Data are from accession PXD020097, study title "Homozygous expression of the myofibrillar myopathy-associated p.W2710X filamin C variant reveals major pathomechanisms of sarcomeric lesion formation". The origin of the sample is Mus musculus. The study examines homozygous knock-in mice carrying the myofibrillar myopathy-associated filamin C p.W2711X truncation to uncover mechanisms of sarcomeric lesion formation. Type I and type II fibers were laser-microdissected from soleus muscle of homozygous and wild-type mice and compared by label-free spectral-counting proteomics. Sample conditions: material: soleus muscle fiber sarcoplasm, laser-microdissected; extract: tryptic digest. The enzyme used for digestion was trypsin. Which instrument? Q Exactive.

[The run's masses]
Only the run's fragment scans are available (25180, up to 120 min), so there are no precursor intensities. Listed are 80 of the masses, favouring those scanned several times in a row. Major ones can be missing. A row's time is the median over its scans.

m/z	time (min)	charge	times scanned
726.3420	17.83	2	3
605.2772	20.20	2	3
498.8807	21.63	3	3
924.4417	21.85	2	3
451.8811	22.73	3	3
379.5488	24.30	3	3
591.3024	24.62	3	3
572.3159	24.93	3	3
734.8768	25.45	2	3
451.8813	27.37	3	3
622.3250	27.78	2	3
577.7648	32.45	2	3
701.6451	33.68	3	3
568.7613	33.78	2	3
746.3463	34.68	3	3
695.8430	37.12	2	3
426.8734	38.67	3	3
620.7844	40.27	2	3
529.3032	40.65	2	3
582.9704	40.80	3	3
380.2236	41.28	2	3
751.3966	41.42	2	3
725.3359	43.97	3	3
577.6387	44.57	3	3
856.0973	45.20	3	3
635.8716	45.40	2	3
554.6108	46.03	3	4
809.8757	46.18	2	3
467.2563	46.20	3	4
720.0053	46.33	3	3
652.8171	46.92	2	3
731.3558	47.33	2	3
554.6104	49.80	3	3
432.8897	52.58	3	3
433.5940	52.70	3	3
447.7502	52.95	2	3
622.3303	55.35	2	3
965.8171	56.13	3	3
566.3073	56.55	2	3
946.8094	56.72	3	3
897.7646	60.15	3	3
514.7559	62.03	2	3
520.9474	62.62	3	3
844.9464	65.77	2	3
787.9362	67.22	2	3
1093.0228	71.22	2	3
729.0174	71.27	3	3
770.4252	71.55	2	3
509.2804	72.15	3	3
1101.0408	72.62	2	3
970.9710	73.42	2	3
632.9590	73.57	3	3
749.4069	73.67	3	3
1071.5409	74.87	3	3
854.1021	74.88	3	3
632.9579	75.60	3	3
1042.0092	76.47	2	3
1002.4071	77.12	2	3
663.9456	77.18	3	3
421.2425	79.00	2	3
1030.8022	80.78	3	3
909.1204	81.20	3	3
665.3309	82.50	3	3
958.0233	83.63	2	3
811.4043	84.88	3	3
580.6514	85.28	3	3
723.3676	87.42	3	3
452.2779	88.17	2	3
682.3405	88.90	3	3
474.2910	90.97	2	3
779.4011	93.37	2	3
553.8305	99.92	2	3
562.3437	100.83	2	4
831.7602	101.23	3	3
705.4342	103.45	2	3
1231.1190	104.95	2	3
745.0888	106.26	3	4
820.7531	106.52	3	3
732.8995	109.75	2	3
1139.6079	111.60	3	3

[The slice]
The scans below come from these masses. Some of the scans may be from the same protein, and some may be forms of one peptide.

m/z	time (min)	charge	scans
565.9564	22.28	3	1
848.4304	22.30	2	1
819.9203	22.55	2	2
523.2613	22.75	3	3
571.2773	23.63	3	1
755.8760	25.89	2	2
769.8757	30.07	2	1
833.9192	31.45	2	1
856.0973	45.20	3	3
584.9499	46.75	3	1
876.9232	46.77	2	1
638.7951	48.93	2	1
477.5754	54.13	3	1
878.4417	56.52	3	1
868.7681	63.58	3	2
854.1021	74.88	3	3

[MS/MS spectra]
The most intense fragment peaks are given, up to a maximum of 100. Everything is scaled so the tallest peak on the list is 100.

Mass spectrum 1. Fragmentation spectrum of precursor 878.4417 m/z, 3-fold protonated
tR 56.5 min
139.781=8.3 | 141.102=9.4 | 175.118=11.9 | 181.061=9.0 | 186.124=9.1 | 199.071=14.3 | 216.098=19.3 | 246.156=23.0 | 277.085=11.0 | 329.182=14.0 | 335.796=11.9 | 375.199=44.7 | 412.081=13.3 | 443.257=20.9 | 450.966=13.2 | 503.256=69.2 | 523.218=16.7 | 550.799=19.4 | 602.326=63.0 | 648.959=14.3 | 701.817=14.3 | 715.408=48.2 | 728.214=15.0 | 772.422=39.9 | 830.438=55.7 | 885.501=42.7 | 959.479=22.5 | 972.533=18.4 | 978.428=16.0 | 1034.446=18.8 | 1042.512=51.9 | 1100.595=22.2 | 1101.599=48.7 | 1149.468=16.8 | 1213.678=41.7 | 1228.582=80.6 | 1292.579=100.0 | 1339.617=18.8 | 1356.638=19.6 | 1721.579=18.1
Interpreted peaks:
ion	m/z
y1	175.12
y2	246.16
y3	375.20
y4	503.26
y5	602.33
y6	715.41
y7	830.44
y8	959.48
y11	1292.58
b1	186.12
b6	772.42
b7	885.50
b7^2	443.26
b8	972.53
b9	1100.60
b9^2	550.80
b10	1213.68
y9-64	1042.51
y11-64	1228.58
y12-64	1356.64
y12-18^2	701.82
int SQ	216.10
int EM(ox)	277.09
int ISQ	329.18
Peptide call: (cam)-KKLETDISQIQGEM(ox)EDIVQEAR
Match confidence: highly likely
Next best: K(cam)KLETDISQIQGEM(ox)EDIVQEAR (less likely)
The peaks do not settle the modification site.

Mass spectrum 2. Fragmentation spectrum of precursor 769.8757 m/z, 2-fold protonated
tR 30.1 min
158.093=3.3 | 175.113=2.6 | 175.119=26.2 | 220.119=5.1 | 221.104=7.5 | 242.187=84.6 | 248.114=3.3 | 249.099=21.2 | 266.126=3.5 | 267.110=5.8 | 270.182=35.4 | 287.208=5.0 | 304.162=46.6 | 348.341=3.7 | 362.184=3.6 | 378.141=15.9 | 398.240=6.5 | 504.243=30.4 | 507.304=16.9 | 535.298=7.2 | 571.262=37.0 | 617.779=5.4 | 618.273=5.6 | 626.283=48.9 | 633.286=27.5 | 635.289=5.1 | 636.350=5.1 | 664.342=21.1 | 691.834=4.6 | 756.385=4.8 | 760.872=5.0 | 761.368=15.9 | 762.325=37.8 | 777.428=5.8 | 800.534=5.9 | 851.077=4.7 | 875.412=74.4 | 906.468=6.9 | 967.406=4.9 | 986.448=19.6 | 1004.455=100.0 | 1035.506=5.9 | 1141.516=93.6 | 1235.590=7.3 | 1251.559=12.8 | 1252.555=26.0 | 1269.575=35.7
Interpreted peaks:
ion	m/z
y1	175.12
y2	304.16
y4	504.24
y5	633.29
y6	762.33
y7	875.41
y8	1004.46
y9	1141.52
y9^2	571.26
y10	1269.58
y10^2	635.29
y11^2	691.83
b2	270.18
b3	398.24
b4	535.30
b5	664.34
b6	777.43
b7	906.47
b8	1035.51
b10	1235.59
y1-17	158.09
y8-18	986.45
y10-18	1251.56
y10-17	1252.56
y10-18^2	626.28
a2	242.19
a4	507.30
a5	636.35
prec-18^2	760.87
prec-17^2	761.37
int HE-18	249.10
int QH	266.13
int HE	267.11
Peptide call: K(fo)IQHELEEAEER
Match confidence: highly likely

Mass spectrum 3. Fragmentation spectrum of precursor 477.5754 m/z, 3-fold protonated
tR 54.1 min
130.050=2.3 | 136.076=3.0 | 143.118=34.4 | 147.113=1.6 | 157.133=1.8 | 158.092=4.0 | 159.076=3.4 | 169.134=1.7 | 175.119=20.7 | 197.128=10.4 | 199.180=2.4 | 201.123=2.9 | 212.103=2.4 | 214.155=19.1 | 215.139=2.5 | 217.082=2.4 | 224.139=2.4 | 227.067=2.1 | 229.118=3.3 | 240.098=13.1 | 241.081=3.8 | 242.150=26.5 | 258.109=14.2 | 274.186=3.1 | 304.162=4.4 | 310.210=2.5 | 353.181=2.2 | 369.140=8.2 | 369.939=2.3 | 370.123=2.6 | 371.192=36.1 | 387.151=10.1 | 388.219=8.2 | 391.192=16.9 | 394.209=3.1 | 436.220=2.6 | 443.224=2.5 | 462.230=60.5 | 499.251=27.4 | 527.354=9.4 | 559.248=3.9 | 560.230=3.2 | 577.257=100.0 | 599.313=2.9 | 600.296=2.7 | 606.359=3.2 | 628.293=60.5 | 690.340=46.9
Interpreted peaks:
ion	m/z
y1	175.12
y2	304.16
y3	391.19
y4	462.23
y5	577.26
y6	690.34
b2	242.15
b3	371.19
b4	499.25
b5	628.29
y1-17	158.09
y5-18	559.25
y5-17	560.23
b2-18	224.14
b3-18	353.18
a1	143.12
a2	214.16
a5	600.30
int AS	159.08
int LD-28	201.12
int SE	217.08
int LD	229.12
int EQ-18	240.10
int EQ	258.11
int EQE-18	369.14
int EQE	387.15
Peptide call: (cam)-IAEQELLDASER
Match confidence: more likely than not

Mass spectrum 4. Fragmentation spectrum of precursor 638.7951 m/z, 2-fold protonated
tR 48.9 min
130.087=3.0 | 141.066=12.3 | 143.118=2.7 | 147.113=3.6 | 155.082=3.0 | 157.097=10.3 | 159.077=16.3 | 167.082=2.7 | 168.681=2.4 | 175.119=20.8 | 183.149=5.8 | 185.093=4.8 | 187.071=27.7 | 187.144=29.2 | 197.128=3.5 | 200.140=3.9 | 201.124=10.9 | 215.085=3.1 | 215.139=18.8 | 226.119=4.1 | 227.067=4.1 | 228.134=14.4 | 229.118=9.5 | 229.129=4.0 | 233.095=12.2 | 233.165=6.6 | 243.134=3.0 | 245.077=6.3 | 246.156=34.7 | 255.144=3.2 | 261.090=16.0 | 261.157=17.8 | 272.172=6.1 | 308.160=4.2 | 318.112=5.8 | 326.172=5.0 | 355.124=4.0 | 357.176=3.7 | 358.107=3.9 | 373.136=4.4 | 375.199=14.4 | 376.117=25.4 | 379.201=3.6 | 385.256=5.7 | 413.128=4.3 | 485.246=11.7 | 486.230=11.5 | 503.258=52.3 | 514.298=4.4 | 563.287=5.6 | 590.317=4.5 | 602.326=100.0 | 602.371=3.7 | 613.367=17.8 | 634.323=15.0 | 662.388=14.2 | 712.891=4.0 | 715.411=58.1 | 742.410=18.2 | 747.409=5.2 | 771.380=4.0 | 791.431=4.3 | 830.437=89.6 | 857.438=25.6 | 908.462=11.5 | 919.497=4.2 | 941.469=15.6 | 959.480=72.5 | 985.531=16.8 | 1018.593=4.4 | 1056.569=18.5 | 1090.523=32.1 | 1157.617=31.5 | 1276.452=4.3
Relative to scan 1, this peptide measures about 1356.73 Da lighter. The peaks in common include scan 1's y1, y2, y3, y4, y5, y6, y7 and y8.
Interpreted peaks:
ion	m/z
y1	175.12
y2	246.16
y3	375.20
y4	503.26
y5	602.33
y6	715.41
y7	830.44
y8	959.48
y9	1090.52
b2	187.07
b3	318.11
y2-17	229.13
y4-18	485.25
y4-17	486.23
y8-18	941.47
a2	159.08
int VQ-28	200.14
int DI-28	201.12
int ED-18	227.07
int VQ	228.13
int DI	229.12
int EM-28	233.10
int ED	245.08
int EM	261.09
int VQE	357.18
int MED-18	358.11
int MED	376.12
Peptide call: GEMEDIVQEAR
Match confidence: almost certain

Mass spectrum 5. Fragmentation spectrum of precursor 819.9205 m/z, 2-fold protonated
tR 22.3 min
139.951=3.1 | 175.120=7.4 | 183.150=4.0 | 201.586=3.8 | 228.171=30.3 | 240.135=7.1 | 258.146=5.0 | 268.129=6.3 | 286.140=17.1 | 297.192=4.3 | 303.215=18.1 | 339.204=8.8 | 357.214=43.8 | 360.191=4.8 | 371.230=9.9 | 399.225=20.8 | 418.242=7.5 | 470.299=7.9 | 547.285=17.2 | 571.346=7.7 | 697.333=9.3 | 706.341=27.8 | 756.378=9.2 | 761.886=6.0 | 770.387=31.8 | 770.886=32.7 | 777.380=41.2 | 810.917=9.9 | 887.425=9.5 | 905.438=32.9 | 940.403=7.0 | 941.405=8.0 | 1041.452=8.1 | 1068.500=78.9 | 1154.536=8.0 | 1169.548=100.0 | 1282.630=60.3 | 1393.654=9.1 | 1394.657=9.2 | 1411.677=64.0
Interpreted peaks:
ion	m/z
y2	303.22
y3	418.24
y4	547.29
y6	777.38
y7	905.44
y8	1068.50
y9	1169.55
y10	1282.63
y11	1411.68
y11^2	706.34
y12^2	770.39
b2	228.17
b3	357.21
b4	470.30
b5	571.35
y7-18	887.43
y11-18	1393.65
y11-17	1394.66
y11-18^2	697.33
b3-18	339.20
prec-18^2	810.92
int KE-18	240.14
int KE	258.15
int KEL	371.23
y12^2+i	770.89
Peptide call: VKELTYQTEEDRK
Match confidence: almost certain

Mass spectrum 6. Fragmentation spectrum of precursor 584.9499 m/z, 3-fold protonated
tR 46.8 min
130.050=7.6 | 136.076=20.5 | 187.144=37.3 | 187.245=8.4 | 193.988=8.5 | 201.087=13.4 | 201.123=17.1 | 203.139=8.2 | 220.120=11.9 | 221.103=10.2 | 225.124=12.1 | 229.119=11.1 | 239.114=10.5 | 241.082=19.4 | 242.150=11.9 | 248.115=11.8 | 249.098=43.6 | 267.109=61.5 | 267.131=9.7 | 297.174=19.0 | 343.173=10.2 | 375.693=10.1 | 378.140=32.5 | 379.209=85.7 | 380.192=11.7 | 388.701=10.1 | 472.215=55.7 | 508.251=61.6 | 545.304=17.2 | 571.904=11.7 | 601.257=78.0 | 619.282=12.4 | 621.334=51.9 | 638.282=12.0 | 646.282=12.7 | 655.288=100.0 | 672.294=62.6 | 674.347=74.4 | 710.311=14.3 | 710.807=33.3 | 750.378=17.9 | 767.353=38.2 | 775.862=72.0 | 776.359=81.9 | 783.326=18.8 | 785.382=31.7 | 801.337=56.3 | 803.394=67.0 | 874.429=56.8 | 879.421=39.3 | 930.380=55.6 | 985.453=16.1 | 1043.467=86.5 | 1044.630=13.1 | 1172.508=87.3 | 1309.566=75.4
Interpreted peaks:
ion	m/z
y2	203.14
y5	545.30
y6	674.35
y7	803.39
y8	874.43
b2	242.15
b3	379.21
b4	508.25
b5	621.33
b6	750.38
b6^2	375.69
b7	879.42
b13^2	775.86
y7-18	785.38
y9-18	985.45
b2-17	225.12
int RAD	343.17
int HEL	380.19
int ERAD	472.22
b13^2+i	776.36
Peptide call: IQHELEEAEERADIA
Match confidence: about even
Next best: LQHELEEAEERADIA (about even)
Mass alone cannot separate the I and L versions.

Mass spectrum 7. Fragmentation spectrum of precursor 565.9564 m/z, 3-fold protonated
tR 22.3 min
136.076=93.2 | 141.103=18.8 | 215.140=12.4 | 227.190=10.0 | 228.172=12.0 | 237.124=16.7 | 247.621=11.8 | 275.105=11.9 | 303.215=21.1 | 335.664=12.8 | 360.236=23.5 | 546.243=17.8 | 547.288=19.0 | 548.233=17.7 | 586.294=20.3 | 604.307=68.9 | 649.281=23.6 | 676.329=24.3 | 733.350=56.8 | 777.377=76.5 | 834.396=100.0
Interpreted peaks:
ion	m/z
y2	303.22
y4	604.31
y5	733.35
y6	834.40
b2	228.17
y4-18	586.29
int LT	215.14
imm Y	136.08
Peptide call: VKELTYQTEE(cam)DRK
Match confidence: less likely
Next best: VKELTYQTEED(cam)RK (less likely); (cam)-VKELTYQTEEDRK (less likely); VKE(cam)LTYQTEEDRK (less likely)
The peaks do not settle the modification site.

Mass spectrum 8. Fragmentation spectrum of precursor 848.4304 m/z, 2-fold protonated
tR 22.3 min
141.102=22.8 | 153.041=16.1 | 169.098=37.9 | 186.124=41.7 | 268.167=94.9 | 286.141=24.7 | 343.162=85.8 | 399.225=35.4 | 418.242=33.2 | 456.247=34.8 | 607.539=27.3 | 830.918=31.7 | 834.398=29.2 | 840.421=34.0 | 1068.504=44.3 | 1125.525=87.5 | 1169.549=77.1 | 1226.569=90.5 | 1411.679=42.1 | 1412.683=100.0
Interpreted peaks:
ion	m/z
y3	418.24
y8	1068.50
y9	1169.55
y11	1411.68
b2-17	268.17
Peptide call: (cam)-VKELTYQTEEDRK
Match confidence: less likely
Next best: VK(cam)ELTYQTEEDRK (less likely)
The peaks do not settle the modification site.

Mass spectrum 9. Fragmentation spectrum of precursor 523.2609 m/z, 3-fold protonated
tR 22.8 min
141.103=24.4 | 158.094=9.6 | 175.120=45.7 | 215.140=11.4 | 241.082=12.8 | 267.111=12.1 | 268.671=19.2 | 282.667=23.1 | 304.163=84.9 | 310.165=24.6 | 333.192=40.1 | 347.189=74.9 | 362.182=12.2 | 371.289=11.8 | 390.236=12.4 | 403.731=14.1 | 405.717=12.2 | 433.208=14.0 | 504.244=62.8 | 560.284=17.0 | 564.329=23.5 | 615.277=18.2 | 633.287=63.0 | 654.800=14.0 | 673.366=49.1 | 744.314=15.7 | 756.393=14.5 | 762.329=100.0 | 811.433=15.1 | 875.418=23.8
Interpreted peaks:
ion	m/z
y1	175.12
y2	304.16
y3	433.21
y4	504.24
y5	633.29
y6	762.33
y7	875.42
b4	564.33
b4^2	282.67
b5^2	347.19
b6^2	403.73
y1-17	158.09
y5-18	615.28
y6-18	744.31
b2-18^2	141.10
int HE	267.11
Peptide call: (cam)-KIQHELEEAEER
Match confidence: less likely
Next best: (cam)-KLQHELEEAEER (less likely)
Mass alone cannot separate the I and L versions.

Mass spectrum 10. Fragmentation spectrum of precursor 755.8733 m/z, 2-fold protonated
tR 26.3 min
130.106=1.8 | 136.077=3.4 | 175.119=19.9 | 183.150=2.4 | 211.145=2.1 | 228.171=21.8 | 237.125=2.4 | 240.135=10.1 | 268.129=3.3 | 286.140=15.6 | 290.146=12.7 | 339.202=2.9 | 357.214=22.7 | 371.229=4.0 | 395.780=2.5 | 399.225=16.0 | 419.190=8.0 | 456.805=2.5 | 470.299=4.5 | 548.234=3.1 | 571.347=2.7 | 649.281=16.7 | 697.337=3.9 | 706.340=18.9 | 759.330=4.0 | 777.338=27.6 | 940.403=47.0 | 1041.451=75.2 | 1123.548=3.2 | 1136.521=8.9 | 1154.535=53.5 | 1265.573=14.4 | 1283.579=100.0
Compared with scan 5, the neutral mass is about 128.09 Da lighter. The peaks in common include scan 5's b2, b3, b4 and b5. Shifted by that mass: that scan's y2 to 175.12 (y1 here), y3 to 290.15 (y2 here), y4 to 419.19 (y3 here), y6 to 649.28 (y5 here), y7 to 777.34 (y6 here).
Interpreted peaks:
ion	m/z
y1	175.12
y2	290.15
y3	419.19
y4	548.23
y5	649.28
y6	777.34
y7	940.40
y8	1041.45
y9	1154.54
y10	1283.58
y11^2	706.34
b2	228.17
b3	357.21
b4	470.30
b5	571.35
y6-18	759.33
y9-18	1136.52
y10-18	1265.57
y11-18^2	697.34
b2-17	211.15
b3-18	339.20
int KEL	371.23
imm Y	136.08
Peptide call: VKELTYQTEEDR
Match confidence: almost certain

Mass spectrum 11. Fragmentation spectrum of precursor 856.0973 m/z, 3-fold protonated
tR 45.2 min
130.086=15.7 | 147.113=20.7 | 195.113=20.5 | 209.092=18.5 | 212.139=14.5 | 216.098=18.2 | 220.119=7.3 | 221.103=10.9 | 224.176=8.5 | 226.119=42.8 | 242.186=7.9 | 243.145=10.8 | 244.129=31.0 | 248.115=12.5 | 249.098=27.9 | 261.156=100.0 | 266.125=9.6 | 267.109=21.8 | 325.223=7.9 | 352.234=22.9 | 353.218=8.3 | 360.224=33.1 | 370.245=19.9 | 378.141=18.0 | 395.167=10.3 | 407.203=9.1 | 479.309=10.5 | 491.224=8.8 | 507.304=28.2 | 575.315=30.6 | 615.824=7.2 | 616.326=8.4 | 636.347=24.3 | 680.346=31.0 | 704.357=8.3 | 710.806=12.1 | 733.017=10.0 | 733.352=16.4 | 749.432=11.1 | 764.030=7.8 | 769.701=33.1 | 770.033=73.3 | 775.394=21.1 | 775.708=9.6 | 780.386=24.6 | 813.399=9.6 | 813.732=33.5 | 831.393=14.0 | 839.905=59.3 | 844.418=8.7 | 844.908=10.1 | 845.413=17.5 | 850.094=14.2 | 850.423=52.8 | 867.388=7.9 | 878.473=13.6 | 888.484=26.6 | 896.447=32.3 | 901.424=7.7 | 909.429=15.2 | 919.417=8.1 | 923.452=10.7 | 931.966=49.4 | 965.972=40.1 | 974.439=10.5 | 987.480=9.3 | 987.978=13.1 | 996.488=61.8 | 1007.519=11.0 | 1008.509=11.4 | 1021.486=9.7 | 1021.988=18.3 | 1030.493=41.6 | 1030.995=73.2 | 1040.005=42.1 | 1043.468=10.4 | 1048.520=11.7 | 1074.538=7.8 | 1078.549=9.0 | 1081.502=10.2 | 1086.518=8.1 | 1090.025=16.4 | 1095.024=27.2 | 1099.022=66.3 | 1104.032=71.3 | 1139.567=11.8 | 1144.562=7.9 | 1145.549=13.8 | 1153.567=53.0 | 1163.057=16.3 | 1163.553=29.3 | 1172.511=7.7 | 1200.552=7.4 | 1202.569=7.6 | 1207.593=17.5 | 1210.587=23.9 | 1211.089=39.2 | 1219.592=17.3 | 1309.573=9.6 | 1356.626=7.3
Interpreted peaks:
ion	m/z
y1	147.11
y2	261.16
y3	360.22
y5	575.32
y6	704.36
y7	775.39
y8	888.48
y10	1074.54
y11^2	615.82
y12^2	680.35
y14^2	780.39
y15^2	844.91
y16^2	909.43
y17^2	965.97
y18^2	1030.49
y19^2	1099.02
y19^3	733.02
y20^2	1163.06
y20^3	775.71
y21^2	1219.59
y21^3	813.40
b2	242.19
b3	370.25
b4	507.30
b5	636.35
b6	749.43
b7	878.47
b8	1007.52
b9	1078.55
b10	1207.59
b14^2	839.91
b15^2	896.45
b16^2	931.97
b17^2	996.49
b18^2	1040.01
b19^2	1104.03
b20^2	1153.57
b21^2	1210.59
y1-17	130.09
y2-18	243.15
y2-17	244.13
y18-18^2	1021.49
y18-17^2	1021.99
y19-18^2	1090.03
y21-17^2	1211.09
b2-18	224.18
b3-18	352.23
b3-17	353.22
b14-17^2	831.39
b16-17^2	923.45
b17-18^2	987.48
b17-17^2	987.98
b18-18^2	1031.00
b19-18^2	1095.02
b20-18^2	1144.56
a4	479.31
prec-18^3	850.09
prec-17^3	850.42
int SQ	216.10
int HE-18	249.10
int QH	266.13
int HE	267.11
int QHE	395.17
y11^2+i	616.33
y19^3+i	733.35
y15^2+i	845.41
y20^2+i	1163.55
Peptide call: KIQHELEEAEERADIAESQVNK
Match confidence: about even
Next best: KLQHELEEAEERADIAESQVNK (about even)
Mass alone cannot separate the I and L versions.

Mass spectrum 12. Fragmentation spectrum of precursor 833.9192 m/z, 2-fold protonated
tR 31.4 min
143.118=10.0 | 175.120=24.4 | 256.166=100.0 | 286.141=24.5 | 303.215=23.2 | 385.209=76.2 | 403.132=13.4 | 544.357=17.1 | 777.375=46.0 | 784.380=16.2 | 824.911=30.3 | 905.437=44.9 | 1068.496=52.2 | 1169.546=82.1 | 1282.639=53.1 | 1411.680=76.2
Relative to scan 5, this peptide measures about 28.00 Da heavier. Shared peaks include that scan's y2, y6, y7, y8, y9, y10 and y11. Moved by the same mass, divided by the ion's charge: that scan's b2 to 256.17, b3 to 385.21, y12^2 to 784.38.
Interpreted peaks:
ion	m/z
y2	303.22
y6	777.38
y7	905.44
y8	1068.50
y9	1169.55
y10	1282.64
y11	1411.68
y12^2	784.38
b2	256.17
b3	385.21
prec-18^2	824.91
int K(fo)E	286.14
Peptide call: VK(fo)ELTYQTEEDRK
Match confidence: highly likely

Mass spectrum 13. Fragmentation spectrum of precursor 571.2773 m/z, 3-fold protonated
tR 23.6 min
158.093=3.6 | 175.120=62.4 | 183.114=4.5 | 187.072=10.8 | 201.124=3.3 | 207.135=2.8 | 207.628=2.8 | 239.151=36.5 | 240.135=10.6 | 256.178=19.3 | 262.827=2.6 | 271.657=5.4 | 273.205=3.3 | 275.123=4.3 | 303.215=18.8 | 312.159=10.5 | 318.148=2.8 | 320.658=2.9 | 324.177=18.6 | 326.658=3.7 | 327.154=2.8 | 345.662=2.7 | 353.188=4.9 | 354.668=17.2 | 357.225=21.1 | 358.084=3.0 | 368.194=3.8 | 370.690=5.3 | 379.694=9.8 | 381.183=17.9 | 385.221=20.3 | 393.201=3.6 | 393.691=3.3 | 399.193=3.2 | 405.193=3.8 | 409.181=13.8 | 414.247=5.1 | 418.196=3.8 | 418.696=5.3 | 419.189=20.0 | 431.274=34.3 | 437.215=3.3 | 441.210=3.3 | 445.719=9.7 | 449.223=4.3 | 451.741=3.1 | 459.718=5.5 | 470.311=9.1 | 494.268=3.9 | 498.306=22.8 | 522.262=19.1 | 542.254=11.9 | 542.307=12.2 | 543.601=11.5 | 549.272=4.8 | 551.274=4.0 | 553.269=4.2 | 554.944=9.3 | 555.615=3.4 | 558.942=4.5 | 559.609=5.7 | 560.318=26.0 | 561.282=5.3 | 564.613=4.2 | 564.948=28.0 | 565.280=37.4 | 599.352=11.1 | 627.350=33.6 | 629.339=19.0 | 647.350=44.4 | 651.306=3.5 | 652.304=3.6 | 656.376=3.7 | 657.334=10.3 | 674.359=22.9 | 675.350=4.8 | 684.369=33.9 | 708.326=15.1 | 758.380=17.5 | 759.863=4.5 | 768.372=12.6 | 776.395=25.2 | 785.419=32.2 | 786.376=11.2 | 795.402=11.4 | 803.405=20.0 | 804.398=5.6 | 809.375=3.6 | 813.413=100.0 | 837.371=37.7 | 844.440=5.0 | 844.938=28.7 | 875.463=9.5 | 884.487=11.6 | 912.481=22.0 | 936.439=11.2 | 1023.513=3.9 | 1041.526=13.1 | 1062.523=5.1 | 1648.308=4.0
Interpreted peaks:
ion	m/z
y1	175.12
y2	303.22
y3	431.27
y4	560.32
y5	647.35
y5^2	324.18
y6	776.40
y7	875.46
b2	256.18
b3	385.22
b4	498.31
b5	651.31
b6	708.33
b6^2	354.67
b7	837.37
b7^2	419.19
b8	936.44
y1-17	158.09
y3-17	414.25
y3-17^2	207.63
y4-18	542.31
y4-18^2	271.66
y5-18	629.34
y6-18	758.38
y6-18^2	379.69
y9-18^2	522.26
b2-17	239.15
b3-17	368.19
b6-18^2	345.66
b8-18^2	459.72
a3	357.23
a4	470.31
a7	809.38
prec-18^3	565.28
int GE	187.07
Peptide call: VRELEGEVESEQKR + an aluminium ion in place of three protons (+23.958 Da) (site open)
Match confidence: highly likely

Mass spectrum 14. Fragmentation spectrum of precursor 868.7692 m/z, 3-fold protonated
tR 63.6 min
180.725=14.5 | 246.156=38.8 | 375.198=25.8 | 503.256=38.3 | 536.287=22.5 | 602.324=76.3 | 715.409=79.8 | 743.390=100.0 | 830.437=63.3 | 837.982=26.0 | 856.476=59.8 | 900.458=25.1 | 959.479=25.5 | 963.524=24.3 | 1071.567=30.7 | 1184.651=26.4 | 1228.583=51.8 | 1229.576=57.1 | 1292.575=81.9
Relative to scan 1, the neutral mass is about 29.02 Da lighter. Recurring here: that scan's y2, y3, y4, y5, y6, y7, y8 and y11. Shifted by that mass, divided by the ion's charge: scan 1's b6 to 743.39, b7 to 856.48, b9 to 1071.57, b9^2 to 536.29, b10 to 1184.65.
Interpreted peaks:
ion	m/z
y2	246.16
y3	375.20
y4	503.26
y5	602.32
y6	715.41
y7	830.44
y8	959.48
y11	1292.58
b6	743.39
b7	856.48
b9	1071.57
b9^2	536.29
b10	1184.65
y11-64	1228.58
y11-64+i	1229.58
Peptide call: KK(fo)LETDISQIQGEM(ox)EDIVQEAR
Match confidence: more likely than not

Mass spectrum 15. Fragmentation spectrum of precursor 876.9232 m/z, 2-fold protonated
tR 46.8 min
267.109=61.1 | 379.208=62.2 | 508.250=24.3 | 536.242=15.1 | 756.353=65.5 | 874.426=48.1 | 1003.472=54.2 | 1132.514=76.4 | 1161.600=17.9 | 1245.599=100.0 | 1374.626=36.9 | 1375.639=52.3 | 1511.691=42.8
Interpreted peaks:
ion	m/z
y8	874.43
y9	1003.47
y10	1132.51
y11	1245.60
y12	1374.63
y13	1511.69
y13^2	756.35
b3	379.21
b4	508.25
int HE	267.11
y12+i	1375.64
Peptide call: IQHELEEAEERADIA
Match confidence: about even
Next best: LQHELEEAEERADIA (about even)
Mass alone cannot separate the I and L versions.

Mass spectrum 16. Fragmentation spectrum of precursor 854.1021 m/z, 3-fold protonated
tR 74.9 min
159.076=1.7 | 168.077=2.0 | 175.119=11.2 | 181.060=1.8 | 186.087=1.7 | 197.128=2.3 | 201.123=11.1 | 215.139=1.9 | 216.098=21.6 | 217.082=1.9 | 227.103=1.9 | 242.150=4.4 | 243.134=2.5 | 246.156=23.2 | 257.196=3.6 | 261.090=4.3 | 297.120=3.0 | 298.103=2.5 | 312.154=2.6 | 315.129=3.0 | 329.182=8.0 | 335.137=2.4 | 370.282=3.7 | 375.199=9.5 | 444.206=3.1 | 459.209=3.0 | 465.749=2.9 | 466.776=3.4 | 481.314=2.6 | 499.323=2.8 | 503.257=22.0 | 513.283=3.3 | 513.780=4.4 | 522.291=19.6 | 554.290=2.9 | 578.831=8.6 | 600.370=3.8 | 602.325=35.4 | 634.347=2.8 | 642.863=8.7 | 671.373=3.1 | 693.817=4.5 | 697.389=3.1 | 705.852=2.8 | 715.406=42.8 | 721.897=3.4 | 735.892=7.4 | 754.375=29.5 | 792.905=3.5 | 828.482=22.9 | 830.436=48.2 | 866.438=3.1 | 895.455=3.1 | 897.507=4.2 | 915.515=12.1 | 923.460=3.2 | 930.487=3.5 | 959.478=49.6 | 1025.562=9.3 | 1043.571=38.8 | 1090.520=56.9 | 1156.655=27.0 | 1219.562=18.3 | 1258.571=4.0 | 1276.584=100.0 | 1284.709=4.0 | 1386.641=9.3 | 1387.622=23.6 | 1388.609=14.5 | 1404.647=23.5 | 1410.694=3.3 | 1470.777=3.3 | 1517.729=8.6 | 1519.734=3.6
Compared with scan 1, this peptide measures about 73.02 Da lighter. The peaks in common include that scan's y1, y2, y3, y4, y5, y7 and y8. Shifted by that mass: scan 1's y11 to 1219.56 (y10 here).
Interpreted peaks:
ion	m/z
y1	175.12
y2	246.16
y3	375.20
y4	503.26
y5	602.33
y7	830.44
y8	959.48
y9	1090.52
y10	1219.56
y11	1276.58
y12	1404.65
y13	1517.73
b2	257.20
b3	370.28
b4	499.32
b5	600.37
b6	715.41
b7	828.48
b8	915.52
b9	1043.57
b9^2	522.29
b10	1156.66
b10^2	578.83
b11	1284.71
b11^2	642.86
b12^2	671.37
b13	1470.78
b13^2	735.89
y11-18	1258.57
y12-18	1386.64
y12-17	1387.62
y12-18^2	693.82
b4-18	481.31
b6-18	697.39
b8-18	897.51
b9-18	1025.56
b9-18^2	513.28
b9-17^2	513.78
b11-17^2	634.35
b14-17^2	792.91
int QG	186.09
int IS	201.12
int LE-28	215.14
int SQ	216.10
int TD	217.08
int QI	242.15
int LE	243.13
int EM	261.09
int QGE-18	297.12
int QGE	315.13
int ISQ	329.18
int DISQ	444.21
int LETD	459.21
Peptide call: KKLETDISQIQGEMEDIVQEAR
Match confidence: almost certain

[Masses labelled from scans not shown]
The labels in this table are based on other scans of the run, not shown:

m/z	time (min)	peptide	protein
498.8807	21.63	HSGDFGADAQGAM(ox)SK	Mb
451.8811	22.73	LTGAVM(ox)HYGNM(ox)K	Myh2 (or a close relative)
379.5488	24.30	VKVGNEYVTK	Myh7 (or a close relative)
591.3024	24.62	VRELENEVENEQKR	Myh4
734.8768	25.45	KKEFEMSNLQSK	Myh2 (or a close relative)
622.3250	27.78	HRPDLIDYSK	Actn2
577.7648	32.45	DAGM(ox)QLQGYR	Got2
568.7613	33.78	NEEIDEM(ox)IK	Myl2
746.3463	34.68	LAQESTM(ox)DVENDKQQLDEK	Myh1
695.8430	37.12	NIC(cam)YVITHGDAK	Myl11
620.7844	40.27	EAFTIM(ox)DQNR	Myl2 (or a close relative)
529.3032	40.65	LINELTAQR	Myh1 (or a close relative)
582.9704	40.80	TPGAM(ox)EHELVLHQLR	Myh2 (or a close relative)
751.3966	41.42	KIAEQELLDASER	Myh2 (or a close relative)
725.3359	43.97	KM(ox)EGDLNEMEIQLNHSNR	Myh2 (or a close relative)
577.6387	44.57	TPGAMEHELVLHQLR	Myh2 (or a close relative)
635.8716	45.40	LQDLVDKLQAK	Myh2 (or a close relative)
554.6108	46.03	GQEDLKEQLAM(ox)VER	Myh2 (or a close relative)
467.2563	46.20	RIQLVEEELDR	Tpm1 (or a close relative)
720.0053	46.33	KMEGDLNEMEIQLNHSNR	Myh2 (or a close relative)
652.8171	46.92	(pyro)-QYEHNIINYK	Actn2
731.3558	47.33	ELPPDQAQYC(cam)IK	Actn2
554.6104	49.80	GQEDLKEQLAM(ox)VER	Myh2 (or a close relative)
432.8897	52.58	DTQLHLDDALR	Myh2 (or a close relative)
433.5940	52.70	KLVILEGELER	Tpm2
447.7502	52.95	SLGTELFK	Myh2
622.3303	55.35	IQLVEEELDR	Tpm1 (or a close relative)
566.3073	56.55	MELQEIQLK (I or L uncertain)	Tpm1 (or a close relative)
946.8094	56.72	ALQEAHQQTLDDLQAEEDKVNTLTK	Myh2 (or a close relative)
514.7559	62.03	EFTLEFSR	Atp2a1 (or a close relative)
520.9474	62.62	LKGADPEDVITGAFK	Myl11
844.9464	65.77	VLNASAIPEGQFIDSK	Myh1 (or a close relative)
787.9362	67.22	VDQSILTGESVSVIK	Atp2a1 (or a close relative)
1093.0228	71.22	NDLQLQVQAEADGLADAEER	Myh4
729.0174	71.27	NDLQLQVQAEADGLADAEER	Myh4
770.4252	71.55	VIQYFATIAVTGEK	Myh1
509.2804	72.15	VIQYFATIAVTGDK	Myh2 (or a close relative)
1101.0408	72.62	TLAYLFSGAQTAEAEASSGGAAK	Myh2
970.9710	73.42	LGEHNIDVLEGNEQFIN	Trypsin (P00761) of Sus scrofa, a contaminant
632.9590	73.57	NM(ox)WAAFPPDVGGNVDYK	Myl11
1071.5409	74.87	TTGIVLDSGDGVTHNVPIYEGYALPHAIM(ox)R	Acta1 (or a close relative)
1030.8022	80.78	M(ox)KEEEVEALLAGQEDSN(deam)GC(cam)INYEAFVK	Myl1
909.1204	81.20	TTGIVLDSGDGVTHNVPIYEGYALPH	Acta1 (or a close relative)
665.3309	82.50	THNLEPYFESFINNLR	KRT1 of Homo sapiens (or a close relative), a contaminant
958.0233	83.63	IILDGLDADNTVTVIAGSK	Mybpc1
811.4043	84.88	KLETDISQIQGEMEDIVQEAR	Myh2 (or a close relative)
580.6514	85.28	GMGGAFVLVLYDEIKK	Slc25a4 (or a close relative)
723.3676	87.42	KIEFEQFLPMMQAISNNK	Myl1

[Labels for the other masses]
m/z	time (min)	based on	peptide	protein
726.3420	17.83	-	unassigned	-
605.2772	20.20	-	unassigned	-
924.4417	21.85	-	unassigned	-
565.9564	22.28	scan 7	VKELTYQTEE(cam)DRK (only a guess)	Myh2 (or a close relative), if the peptide is right
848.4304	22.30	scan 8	(cam)-VKELTYQTEEDRK (only a guess)	Myh2 (or a close relative), if the peptide is right
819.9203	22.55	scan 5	VKELTYQTEEDRK	Myh2 (or a close relative)
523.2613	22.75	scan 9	(cam)-KIQHELEEAEER (only a guess)	Myh2 (or a close relative), if the peptide is right
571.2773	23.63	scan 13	VRELEGEVESEQKR + an aluminium ion in place of three protons (+23.958 Da) (site open)	Myh2
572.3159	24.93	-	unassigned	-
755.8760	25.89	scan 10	VKELTYQTEEDR	Myh2 (or a close relative)
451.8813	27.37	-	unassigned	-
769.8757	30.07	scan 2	K(fo)IQHELEEAEER	Myh2 (or a close relative)
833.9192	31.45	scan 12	VK(fo)ELTYQTEEDRK	Myh2 (or a close relative)
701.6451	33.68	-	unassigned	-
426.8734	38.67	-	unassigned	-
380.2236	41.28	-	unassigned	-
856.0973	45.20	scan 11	KIQHELEEAEERADIAESQVNK (I or L uncertain)	Myh2 (or a close relative)
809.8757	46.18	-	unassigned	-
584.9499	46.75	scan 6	IQHELEEAEERADIA (I or L uncertain)	Myh2 (or a close relative)
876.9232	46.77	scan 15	IQHELEEAEERADIA (I or L uncertain)	Myh2 (or a close relative)
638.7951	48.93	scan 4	GEMEDIVQEAR	Myh2 (or a close relative)
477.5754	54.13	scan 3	(cam)-IAEQELLDASER (uncertain)	Myh2 (or a close relative), if the peptide is right
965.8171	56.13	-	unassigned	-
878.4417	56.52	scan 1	(cam)-KKLETDISQIQGEM(ox)EDIVQEAR (site uncertain)	Myh2 (or a close relative)
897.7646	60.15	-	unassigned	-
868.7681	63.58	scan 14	KK(fo)LETDISQIQGEM(ox)EDIVQEAR (uncertain)	Myh2 (or a close relative), if the peptide is right
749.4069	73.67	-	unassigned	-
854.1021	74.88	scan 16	KKLETDISQIQGEMEDIVQEAR	Myh2 (or a close relative)
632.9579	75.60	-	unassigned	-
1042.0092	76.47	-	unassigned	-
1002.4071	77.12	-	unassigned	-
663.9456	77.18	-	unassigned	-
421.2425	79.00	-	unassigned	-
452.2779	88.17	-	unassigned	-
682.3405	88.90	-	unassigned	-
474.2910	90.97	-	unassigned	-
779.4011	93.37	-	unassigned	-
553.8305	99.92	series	probably a PEG-type polymer or detergent, in a series with steps of C2H4O	-
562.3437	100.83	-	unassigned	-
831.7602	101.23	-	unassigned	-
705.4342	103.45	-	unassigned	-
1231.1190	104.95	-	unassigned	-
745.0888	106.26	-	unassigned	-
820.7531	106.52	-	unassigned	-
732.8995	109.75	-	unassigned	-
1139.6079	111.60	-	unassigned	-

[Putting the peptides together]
- Scans 1, 2, 4, 5, 6, 10, 11, 12, 13, 15 and 16: 8 peptides of Myosin-2 (Myh2, G3UW82). These scans cover residues 1735-1756, 1826-1839, 1854-1866 and 1905-1926 of its 1942 residues. 7 of the peptides could also come from a close relative. Scans 3, 7, 8, 9 and 14 may belong here too.